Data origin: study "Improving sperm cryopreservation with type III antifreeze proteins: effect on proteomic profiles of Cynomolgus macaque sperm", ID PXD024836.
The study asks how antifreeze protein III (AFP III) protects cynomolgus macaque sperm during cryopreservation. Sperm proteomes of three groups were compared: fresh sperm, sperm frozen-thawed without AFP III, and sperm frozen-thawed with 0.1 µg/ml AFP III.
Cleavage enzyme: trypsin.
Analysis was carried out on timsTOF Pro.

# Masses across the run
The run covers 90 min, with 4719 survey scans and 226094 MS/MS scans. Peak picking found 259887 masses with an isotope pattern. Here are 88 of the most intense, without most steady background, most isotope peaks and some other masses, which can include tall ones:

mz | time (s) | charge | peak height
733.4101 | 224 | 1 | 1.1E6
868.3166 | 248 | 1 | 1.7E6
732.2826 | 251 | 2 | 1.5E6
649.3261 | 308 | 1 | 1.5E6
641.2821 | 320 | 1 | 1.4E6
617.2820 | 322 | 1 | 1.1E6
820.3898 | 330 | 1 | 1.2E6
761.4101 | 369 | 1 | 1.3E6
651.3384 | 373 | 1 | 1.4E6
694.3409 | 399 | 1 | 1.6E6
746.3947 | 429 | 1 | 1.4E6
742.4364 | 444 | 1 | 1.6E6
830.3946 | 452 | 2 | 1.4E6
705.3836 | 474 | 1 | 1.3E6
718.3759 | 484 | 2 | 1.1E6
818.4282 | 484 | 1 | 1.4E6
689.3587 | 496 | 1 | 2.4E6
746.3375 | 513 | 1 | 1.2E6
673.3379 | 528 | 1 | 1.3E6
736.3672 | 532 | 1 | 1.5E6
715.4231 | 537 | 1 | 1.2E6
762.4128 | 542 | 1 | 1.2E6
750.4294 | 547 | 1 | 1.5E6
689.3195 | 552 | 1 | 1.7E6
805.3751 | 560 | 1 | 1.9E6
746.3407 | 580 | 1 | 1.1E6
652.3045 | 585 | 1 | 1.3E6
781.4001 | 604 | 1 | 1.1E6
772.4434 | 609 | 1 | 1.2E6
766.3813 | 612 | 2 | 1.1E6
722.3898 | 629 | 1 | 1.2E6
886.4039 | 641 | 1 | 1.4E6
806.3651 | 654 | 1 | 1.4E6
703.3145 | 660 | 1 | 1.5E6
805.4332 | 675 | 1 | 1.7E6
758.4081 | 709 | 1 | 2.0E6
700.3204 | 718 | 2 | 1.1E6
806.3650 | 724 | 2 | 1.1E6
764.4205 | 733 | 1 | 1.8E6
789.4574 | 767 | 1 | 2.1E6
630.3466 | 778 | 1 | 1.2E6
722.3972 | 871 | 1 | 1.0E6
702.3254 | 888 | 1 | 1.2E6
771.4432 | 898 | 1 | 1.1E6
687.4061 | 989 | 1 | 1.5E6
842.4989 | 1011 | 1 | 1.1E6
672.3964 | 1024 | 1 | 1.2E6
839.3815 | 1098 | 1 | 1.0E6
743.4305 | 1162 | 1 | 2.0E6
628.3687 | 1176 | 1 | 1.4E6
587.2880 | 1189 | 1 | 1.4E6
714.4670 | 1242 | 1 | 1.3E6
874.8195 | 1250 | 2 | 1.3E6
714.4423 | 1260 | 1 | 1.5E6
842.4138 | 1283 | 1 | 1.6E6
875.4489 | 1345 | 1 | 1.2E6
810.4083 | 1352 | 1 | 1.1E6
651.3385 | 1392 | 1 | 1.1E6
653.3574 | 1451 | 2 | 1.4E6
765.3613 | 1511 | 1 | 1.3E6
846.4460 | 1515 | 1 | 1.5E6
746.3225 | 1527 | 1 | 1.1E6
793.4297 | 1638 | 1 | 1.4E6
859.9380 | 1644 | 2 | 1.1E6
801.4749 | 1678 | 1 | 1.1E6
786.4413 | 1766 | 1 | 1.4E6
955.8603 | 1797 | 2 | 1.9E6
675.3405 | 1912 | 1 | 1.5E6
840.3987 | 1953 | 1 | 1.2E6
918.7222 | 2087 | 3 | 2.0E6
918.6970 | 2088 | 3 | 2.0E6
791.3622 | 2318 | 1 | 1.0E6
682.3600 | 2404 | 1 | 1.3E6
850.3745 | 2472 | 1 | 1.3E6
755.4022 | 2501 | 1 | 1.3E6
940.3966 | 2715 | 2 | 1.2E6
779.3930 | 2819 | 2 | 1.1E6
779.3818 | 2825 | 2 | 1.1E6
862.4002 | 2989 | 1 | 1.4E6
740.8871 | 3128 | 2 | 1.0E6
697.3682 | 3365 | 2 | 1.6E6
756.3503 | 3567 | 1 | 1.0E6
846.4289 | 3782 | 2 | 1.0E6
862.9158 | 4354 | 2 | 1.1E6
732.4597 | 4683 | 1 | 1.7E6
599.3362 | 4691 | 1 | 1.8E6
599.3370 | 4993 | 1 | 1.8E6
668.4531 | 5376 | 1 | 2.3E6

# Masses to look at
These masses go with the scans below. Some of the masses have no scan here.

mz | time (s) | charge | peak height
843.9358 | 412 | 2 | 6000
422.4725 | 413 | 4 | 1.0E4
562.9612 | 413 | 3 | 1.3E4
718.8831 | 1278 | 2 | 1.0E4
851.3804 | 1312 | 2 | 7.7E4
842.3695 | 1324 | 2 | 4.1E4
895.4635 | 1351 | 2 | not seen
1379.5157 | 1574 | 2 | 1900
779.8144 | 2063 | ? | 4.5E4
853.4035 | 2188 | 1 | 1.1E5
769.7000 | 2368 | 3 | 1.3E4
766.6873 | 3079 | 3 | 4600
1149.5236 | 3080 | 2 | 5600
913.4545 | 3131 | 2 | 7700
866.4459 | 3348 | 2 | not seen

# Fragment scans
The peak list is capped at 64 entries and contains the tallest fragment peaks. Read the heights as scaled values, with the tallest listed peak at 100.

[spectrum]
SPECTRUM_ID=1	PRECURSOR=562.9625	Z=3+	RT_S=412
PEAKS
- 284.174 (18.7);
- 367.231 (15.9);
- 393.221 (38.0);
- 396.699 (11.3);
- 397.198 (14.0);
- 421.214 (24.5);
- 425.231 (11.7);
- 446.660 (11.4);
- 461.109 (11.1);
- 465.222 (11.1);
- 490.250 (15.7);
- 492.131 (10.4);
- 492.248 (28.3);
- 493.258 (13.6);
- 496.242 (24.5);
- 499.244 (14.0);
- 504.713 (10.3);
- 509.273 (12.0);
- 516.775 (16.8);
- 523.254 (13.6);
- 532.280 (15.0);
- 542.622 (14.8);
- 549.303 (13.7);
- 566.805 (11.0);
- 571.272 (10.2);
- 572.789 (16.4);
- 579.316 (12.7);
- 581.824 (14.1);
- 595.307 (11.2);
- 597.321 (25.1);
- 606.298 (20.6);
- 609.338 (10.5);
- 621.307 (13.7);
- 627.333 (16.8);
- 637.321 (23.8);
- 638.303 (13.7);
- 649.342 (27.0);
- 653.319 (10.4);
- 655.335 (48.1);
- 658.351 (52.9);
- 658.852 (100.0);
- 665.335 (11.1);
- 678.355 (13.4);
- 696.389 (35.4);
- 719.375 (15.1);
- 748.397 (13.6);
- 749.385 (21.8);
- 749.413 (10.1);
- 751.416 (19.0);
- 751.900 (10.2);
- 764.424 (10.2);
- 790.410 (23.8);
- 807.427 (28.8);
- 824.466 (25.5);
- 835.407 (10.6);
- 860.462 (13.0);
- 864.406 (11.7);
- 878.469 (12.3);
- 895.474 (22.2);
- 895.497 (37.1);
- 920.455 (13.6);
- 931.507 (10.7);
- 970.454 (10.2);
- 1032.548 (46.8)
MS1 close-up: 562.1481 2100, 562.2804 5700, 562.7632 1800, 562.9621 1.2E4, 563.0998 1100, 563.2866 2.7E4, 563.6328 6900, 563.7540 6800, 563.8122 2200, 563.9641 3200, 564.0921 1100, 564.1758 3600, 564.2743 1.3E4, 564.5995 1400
Match: DAGKPSVHAQVAELHK - 0.90
Peak assignments:
- 658.351: y12²⁺
- 655.335: b7
- 1032.548: y9
- 895.497: y8
- 696.389: y6
- 807.427: y7-NH3
- 492.248: int PSVHA
- 649.342: y12-H2O²⁺
- 824.466: y7
- 597.321: y5
- 421.214: int PSVH
- 496.242: b10²⁺
- 637.321: b7-H2O
- 284.174: y2
- 516.775: y9²⁺
- 572.789: b12-NH3²⁺
- 638.303: b7-NH3
- 579.316: y5-H2O
- 878.469: y8-NH3
- 509.273: y4-NH3
- 396.699: b8²⁺

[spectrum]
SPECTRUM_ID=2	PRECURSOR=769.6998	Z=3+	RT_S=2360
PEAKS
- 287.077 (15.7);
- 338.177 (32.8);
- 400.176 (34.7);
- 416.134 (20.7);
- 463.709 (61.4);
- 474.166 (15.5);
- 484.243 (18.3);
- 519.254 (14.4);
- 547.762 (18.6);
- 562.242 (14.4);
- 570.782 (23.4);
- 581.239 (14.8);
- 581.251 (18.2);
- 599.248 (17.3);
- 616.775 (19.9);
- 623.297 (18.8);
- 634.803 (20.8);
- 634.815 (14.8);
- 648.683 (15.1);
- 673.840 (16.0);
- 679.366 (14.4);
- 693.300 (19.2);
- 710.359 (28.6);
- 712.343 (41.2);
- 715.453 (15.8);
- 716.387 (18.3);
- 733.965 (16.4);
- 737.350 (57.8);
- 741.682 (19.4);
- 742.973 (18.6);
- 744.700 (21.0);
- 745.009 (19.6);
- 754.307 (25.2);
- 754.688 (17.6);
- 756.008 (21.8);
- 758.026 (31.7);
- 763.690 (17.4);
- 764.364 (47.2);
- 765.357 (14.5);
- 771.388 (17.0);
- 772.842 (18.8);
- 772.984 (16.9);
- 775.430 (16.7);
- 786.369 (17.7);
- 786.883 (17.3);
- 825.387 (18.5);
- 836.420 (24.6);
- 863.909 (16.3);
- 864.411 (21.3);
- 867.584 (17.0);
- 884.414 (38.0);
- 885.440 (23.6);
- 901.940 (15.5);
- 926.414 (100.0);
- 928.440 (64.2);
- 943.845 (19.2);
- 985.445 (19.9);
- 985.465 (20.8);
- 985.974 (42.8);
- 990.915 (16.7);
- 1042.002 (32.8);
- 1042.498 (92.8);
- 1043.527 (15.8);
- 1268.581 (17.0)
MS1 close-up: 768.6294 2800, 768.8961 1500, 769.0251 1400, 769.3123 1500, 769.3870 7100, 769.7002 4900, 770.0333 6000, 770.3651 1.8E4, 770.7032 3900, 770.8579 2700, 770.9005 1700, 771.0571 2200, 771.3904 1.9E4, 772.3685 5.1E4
Match: SHLNEGVFPWTLPHC[Carbamidomethyl]QQTR - 0.90
Peak assignments:
- 926.414: y7
- 928.440: y15²⁺
- 463.709: y7²⁺
- 737.350: b7
- 985.974: y16²⁺ iso1
- 712.343: y11²⁺
- 884.414: b8
- 400.176: int NEGV
- 338.177: b3
- 1042.002: y17²⁺
- 570.782: y9²⁺
- 864.411: y14²⁺ iso1
- 634.803: b11²⁺
- 985.465: y16²⁺
- 581.251: b5
- 763.690: parent-H2O³⁺
- 1268.581: b11
- 863.909: y14²⁺

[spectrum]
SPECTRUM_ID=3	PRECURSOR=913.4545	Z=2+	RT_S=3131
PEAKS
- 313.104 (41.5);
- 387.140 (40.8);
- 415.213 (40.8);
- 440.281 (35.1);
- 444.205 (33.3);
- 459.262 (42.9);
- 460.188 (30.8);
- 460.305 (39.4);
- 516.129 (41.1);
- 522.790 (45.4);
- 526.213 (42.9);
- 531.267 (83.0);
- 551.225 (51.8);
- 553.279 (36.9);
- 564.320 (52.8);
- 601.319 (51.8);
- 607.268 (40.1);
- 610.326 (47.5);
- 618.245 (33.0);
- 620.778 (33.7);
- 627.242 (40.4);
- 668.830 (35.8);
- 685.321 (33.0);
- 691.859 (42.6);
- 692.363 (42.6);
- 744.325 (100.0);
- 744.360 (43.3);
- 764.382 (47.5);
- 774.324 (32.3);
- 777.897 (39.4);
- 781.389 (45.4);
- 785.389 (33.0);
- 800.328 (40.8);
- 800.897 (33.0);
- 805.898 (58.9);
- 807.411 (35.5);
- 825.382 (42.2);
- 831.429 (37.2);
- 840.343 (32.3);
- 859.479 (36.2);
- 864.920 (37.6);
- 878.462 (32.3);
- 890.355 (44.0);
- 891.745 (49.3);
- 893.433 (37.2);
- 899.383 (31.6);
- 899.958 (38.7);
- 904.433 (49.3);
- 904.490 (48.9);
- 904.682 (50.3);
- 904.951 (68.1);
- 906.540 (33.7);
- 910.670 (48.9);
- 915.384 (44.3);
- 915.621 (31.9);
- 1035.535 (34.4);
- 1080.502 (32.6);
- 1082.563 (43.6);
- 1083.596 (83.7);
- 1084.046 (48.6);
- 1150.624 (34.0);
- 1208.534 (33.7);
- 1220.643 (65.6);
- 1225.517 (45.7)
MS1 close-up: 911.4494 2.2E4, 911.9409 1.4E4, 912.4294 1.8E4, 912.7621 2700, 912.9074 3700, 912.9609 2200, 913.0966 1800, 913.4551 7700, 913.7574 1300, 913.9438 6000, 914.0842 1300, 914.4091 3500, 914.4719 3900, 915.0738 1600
Match: ENSLYHPILDIPQMR - 0.20; else QHRMAIPSGGLTEIC[Carbamidomethyl]R - 0.15
More than one sequence is compatible with the scan.
Peak assignments, assuming the first:
- 744.325: b6
- 531.267: y4
- 904.951: parent-NH3²⁺
- 601.319: y10-H2O²⁺
- 610.326: y10²⁺
- 691.859: y11²⁺
- 692.363: y11²⁺ iso1
- 607.268: b5
- 444.205: b4

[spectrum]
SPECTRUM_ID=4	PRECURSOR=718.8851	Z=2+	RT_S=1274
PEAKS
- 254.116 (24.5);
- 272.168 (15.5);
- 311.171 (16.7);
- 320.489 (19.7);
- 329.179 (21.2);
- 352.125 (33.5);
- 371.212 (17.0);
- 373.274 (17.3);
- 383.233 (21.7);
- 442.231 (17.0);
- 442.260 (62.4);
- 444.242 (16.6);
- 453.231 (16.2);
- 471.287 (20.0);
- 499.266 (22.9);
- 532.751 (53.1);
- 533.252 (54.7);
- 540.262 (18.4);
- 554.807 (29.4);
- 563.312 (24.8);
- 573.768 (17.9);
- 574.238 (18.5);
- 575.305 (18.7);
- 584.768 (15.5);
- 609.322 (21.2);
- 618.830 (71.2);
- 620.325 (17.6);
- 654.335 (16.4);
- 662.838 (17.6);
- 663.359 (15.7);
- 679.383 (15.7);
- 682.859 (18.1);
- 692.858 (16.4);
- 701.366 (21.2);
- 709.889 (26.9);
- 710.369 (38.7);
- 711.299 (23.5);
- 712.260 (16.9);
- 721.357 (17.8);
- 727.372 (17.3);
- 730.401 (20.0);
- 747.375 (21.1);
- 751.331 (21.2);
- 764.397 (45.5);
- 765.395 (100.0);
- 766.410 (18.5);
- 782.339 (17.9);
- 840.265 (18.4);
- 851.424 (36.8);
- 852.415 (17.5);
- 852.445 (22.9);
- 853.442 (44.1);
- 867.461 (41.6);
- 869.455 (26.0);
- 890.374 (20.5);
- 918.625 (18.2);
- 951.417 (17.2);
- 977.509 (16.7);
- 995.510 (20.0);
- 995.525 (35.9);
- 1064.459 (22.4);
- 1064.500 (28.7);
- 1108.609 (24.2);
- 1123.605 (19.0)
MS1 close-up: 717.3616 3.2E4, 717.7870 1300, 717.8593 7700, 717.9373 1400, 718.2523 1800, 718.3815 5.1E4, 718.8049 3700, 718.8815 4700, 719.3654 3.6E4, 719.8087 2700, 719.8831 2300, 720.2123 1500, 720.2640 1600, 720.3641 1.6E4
Match: ISQLQHENNILK - 0.98
Peak assignments:
- 618.830: y10²⁺
- 442.260: b4
- 533.252: b9²⁺ iso1
- 532.751: b9²⁺
- 867.461: y7
- 710.369: parent-NH3²⁺
- 995.525: y8
- 554.807: y9²⁺
- 1064.500: b9
- 709.889: parent-H2O²⁺
- 1108.609: y9
- 329.179: b3
- 730.401: y6
- 373.274: y3
- 311.171: b3-H2O
- 977.509: y8-H2O

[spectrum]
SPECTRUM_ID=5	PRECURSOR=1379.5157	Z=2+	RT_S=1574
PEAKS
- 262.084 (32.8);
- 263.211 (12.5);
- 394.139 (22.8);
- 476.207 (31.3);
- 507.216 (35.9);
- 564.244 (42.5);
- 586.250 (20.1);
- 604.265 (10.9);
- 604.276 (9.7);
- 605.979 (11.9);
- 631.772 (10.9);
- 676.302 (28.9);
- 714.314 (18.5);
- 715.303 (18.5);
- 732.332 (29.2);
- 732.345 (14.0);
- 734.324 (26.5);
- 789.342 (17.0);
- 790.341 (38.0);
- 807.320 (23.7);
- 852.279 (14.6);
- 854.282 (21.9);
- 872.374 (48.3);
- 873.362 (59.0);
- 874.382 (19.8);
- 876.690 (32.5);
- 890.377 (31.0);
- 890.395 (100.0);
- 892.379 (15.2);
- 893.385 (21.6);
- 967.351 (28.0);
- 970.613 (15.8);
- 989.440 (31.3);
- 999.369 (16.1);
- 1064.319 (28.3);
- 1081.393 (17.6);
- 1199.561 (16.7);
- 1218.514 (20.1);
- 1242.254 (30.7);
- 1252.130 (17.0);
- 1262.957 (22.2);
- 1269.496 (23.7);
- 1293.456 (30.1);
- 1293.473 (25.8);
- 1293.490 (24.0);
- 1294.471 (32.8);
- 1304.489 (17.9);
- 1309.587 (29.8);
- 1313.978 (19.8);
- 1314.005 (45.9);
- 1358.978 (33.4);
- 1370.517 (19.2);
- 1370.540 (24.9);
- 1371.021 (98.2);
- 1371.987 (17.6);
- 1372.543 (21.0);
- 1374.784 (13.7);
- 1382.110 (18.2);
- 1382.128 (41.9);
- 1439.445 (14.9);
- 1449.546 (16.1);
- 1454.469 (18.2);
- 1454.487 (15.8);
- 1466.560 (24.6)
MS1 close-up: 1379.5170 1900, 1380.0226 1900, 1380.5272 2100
Match: NTPYQQGTPC[Carbamidomethyl]ASC[Carbamidomethyl]PDNC[Carbamidomethyl]DQGLC[Carbamidomethyl]TN - 0.99
Peak assignments:
- 890.395: b8
- 1371.021: parent-NH3²⁺
- 873.362: b8-NH3
- 872.374: b8-H2O
- 564.244: y5
- 507.216: y4
- 476.207: b4
- 732.332: b6
- 967.351: y8
- 1293.490: y11
- 807.320: y7
- 394.139: y3
- 586.250: b5-H2O
- 1218.514: b11
- 1370.517: parent-H2O²⁺
- 714.314: b6-H2O
- 715.303: b6-NH3
- 1081.393: y9
- 789.342: b7
- 604.276: b5

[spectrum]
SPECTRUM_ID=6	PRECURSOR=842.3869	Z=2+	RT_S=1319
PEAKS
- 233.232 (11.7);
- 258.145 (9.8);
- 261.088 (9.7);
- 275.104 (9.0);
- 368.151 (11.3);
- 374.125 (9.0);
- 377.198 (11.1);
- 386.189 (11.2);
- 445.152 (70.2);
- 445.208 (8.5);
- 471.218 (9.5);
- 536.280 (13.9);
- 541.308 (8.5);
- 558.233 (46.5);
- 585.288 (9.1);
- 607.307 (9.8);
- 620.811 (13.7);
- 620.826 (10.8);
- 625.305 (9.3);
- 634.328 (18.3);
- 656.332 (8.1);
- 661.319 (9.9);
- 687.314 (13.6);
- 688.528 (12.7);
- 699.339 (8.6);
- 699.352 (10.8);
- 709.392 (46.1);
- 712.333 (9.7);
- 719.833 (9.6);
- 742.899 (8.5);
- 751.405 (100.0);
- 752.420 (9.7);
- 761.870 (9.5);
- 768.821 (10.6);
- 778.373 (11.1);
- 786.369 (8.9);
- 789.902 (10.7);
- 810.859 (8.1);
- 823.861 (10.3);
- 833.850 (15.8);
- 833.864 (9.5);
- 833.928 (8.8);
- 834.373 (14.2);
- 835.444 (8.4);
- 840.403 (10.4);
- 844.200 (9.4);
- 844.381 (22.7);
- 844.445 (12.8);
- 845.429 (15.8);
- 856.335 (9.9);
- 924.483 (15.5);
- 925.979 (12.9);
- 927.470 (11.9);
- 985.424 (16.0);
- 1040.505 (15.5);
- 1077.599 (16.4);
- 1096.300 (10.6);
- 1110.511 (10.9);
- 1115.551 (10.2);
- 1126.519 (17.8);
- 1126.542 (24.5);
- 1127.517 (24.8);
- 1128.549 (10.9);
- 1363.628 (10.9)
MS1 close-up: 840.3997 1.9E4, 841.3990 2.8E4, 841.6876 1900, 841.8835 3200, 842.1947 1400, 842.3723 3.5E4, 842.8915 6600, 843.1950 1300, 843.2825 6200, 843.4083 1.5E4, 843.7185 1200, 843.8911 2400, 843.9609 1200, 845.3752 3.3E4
Match: [Glu->pyro-Glu]-EMMALSDNTPAGVTHK - 0.40
Peak assignments:
- 445.152: b4
- 558.233: b5
- 709.392: y7
- 1126.542: y11
- 924.483: y9
- 778.373: y15-NH3²⁺
- 856.335: b8-H2O
- 258.145: int GVT
- 833.864: parent-NH3²⁺
- 374.125: b3
- 541.308: y5

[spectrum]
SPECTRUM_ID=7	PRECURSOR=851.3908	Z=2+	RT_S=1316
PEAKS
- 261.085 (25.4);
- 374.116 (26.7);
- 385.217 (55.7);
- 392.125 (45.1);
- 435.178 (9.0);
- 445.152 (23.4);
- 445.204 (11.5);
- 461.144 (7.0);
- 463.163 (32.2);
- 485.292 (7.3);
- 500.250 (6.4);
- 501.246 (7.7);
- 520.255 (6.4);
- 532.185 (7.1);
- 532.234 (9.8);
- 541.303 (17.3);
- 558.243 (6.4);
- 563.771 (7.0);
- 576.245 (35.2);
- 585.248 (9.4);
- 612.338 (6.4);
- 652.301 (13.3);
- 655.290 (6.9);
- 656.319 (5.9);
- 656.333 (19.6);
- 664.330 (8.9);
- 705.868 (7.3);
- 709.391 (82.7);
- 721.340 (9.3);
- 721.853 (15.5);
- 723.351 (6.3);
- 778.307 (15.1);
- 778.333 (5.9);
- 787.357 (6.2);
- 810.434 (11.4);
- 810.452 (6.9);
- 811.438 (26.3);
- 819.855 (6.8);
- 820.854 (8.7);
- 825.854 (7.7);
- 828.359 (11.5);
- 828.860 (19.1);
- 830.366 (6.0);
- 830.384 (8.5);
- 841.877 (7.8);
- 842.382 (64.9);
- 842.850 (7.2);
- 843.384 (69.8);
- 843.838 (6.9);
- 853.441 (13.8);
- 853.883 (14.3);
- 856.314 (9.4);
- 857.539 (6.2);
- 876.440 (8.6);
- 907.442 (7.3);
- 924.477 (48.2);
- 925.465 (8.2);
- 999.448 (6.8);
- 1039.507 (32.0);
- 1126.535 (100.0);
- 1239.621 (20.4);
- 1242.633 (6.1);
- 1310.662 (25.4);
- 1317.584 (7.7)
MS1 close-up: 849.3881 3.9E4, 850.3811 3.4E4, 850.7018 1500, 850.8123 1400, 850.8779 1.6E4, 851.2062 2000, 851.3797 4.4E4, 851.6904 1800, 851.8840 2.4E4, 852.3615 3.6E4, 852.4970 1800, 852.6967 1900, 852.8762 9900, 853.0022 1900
Match: EMMALSDNTPAGVTHK - 0.99
Peak assignments:
- 1126.535: y11
- 709.391: y7
- 842.382: parent-H2O²⁺
- 385.217: y3
- 924.477: y9
- 392.125: b3
- 576.245: b5
- 463.163: b4
- 1039.507: y10
- 374.116: b3-H2O
- 1310.662: y13
- 261.085: b2
- 445.152: b4-H2O
- 1239.621: y12
- 541.303: y5
- 778.307: b7
- 721.340: y14²⁺
- 1317.584: b13
- 907.442: y9-NH3
- 563.771: y11²⁺
- 810.452: y8
- 612.338: y6
- 520.255: y10²⁺
- 558.243: b5-H2O
- 778.333: b15²⁺

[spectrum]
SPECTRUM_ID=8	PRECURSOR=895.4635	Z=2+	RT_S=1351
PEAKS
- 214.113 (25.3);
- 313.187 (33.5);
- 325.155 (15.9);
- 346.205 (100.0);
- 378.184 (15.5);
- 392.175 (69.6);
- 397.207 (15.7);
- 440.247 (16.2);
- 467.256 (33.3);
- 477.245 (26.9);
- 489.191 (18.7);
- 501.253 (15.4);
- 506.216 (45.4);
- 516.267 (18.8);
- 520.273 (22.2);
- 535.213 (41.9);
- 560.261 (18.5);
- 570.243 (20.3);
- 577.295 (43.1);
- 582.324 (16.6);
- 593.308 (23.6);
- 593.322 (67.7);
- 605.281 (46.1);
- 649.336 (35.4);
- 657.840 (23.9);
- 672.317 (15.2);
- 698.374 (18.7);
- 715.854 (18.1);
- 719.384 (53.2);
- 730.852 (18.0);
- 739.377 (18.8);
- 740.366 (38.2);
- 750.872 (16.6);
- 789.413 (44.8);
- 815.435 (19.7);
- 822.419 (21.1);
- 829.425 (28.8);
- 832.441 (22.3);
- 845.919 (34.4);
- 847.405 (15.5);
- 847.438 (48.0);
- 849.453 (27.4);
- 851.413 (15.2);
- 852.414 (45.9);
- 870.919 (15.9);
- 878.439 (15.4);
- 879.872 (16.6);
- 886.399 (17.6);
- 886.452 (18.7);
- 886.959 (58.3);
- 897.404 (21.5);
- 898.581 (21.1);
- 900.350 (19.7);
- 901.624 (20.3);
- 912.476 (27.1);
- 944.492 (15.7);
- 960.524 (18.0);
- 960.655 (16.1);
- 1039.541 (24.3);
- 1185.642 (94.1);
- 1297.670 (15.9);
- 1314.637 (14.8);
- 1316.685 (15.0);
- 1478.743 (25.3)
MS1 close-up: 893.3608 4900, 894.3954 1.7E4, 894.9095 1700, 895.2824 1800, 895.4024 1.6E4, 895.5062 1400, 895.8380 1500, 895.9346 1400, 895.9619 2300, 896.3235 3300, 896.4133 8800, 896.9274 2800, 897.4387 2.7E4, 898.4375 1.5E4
Match: VNVYEPQLQHHVAQK - 0.99
Peak assignments:
- 346.205: y3
- 1185.642: y10
- 392.175: int VYE
- 593.322: y10²⁺
- 886.959: parent-NH3²⁺
- 719.384: y6
- 847.438: y7
- 605.281: b5
- 506.216: int NVYE
- 577.295: a5
- 649.336: y11-NH3²⁺
- 845.919: y14²⁺
- 313.187: b3
- 467.256: int PQLQ
- 214.113: b2
- 657.840: y11²⁺
- 822.419: b14²⁺
- 739.377: y12²⁺
- 886.452: parent-H2O²⁺
- 730.852: y12-NH3²⁺
- 960.524: y8
- 582.324: y5
- 1297.670: y11-NH3

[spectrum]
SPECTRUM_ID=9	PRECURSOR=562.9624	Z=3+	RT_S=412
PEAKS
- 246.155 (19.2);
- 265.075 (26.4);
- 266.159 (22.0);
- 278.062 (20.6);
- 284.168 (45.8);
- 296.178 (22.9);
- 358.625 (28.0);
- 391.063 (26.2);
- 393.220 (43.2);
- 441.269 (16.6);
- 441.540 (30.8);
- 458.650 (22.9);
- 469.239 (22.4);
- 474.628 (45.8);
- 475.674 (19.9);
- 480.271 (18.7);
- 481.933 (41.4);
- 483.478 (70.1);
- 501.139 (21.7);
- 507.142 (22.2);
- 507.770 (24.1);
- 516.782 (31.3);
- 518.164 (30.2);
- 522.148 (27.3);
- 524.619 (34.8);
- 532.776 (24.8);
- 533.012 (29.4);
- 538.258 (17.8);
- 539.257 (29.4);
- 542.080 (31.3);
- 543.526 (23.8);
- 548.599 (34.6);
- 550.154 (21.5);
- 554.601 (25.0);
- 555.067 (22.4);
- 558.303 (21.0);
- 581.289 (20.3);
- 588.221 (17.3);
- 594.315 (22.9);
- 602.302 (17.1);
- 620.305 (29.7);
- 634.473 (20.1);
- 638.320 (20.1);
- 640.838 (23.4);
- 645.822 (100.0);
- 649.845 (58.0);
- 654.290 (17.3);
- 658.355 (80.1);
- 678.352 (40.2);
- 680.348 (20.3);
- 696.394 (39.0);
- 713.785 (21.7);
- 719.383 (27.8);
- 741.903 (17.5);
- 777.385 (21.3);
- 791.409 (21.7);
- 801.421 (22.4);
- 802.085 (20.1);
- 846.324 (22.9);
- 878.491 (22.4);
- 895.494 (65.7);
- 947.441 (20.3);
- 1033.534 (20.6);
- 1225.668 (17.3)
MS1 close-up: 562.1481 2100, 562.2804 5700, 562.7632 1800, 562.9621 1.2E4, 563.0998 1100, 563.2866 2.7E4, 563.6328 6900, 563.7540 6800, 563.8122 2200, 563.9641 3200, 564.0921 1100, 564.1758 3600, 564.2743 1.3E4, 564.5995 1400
Same precursor as scan 1 and at about the same time. Recurring here: scan 1's y2, y6, y8, y9²⁺ and y12²⁺.
Match: DAGKPSVHAQVAELHK - 0.90
Peak assignments:
- 645.822: b13²⁺
- 658.355: y12²⁺
- 895.494: y8
- 649.845: y12-NH3²⁺
- 284.168: y2
- 696.394: y6
- 516.782: y9²⁺
- 507.770: y9-H2O²⁺
- 469.239: b5
- 266.159: y2-H2O
- 581.289: b12²⁺
- 638.320: b7-NH3
- 538.258: b6-H2O
- 741.903: y14-H2O²⁺

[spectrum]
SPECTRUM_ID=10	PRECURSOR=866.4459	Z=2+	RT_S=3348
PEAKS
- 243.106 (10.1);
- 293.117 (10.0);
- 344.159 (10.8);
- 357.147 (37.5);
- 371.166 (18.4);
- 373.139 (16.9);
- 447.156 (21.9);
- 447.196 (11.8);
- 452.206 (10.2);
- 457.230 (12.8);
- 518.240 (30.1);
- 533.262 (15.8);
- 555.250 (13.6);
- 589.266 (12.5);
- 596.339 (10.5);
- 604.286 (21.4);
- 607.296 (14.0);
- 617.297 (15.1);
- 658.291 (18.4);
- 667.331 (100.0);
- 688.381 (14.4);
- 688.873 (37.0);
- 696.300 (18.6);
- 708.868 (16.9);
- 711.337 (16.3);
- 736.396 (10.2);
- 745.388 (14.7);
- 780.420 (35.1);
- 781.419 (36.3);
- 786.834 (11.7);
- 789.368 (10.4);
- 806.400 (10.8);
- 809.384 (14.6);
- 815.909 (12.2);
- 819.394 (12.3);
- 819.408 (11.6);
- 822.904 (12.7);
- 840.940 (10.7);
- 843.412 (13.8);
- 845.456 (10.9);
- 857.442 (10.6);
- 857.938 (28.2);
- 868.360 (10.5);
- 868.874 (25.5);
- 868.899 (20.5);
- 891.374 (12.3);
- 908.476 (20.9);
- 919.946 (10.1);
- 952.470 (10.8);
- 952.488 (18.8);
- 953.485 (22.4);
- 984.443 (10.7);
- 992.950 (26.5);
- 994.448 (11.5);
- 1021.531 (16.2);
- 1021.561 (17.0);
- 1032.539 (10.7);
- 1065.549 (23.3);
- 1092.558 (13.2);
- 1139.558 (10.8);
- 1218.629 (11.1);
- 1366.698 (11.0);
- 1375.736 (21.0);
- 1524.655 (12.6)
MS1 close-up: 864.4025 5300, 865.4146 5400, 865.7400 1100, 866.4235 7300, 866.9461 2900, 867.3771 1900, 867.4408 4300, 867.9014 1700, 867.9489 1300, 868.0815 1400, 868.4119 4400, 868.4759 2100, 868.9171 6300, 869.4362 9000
Match: NQNPGSLLQLPHTEAL - 0.90
Peak assignments:
- 667.331: y6
- 357.147: b3
- 780.420: y7
- 857.938: parent-NH3²⁺
- 1065.549: b10
- 953.485: b9 iso1
- 1375.736: y13
- 908.476: y8
- 952.488: b9
- 1021.561: y9
- 711.337: b7
- 745.388: y14²⁺
- 688.381: y13²⁺
- 806.400: b8-H2O
- 857.442: parent-H2O²⁺
- 596.339: int PGSLLQ
- 736.396: y14-H2O²⁺
- 243.106: b2

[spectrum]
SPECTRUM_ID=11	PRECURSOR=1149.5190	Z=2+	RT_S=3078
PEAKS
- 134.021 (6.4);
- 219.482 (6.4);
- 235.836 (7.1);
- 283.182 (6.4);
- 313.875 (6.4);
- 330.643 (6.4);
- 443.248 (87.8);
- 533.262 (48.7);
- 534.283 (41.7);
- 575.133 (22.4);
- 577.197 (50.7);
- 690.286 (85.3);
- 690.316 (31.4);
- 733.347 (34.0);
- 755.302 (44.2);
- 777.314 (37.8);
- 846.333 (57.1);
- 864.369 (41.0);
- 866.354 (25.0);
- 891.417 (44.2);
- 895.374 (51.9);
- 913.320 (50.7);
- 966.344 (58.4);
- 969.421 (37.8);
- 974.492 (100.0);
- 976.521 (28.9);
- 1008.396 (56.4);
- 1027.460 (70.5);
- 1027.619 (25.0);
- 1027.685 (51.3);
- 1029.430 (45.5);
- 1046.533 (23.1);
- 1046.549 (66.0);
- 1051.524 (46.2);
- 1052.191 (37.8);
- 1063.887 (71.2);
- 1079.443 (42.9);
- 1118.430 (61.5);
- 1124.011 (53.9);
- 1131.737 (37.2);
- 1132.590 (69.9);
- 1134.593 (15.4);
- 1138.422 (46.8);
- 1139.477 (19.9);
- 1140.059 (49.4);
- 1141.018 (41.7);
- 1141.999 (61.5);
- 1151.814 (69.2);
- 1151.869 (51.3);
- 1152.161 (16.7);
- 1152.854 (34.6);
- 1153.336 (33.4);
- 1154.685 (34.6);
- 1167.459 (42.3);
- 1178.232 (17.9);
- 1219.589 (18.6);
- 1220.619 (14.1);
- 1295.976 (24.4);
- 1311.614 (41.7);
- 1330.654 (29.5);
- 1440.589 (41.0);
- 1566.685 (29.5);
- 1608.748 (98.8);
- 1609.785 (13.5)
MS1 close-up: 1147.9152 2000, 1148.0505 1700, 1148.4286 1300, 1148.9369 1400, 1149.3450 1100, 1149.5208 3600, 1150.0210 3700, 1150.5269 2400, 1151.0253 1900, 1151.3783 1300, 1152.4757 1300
Match: MIGQMESSSQSSALESLEEVR - 0.90
Peak assignments:
- 974.492: y8
- 1608.748: y15
- 443.248: int LESL
- 690.286: b6
- 1027.460: y19²⁺
- 1132.590: y10
- 846.333: b8-H2O
- 1079.443: b10
- 1141.018: parent-NH3²⁺
- 864.369: b8
- 777.314: b7
- 1330.654: y12-NH3
- 1566.685: b15
- 1219.589: y11

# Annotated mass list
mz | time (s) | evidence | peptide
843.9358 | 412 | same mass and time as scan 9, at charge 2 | DAGKPSVHAQVAELHK
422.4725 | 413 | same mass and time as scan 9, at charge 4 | DAGKPSVHAQVAELHK
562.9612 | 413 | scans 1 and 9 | DAGKPSVHAQVAELHK
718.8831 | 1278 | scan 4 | ISQLQHENNILK
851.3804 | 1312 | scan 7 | EMMALSDNTPAGVTHK
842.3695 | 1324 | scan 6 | [Glu->pyro-Glu]-EMMALSDNTPAGVTHK (only a guess)
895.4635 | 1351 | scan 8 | VNVYEPQLQHHVAQK
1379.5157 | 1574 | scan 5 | NTPYQQGTPC[Carbamidomethyl]ASC[Carbamidomethyl]PDNC[Carbamidomethyl]DQGLC[Carbamidomethyl]TN
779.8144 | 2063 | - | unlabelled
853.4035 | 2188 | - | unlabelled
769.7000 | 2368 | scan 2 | SHLNEGVFPWTLPHC[Carbamidomethyl]QQTR
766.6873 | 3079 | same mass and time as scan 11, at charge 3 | MIGQMESSSQSSALESLEEVR
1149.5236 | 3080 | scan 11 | MIGQMESSSQSSALESLEEVR
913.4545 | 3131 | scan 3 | ENSLYHPILDIPQMR (only a guess)
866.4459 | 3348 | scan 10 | NQNPGSLLQLPHTEAL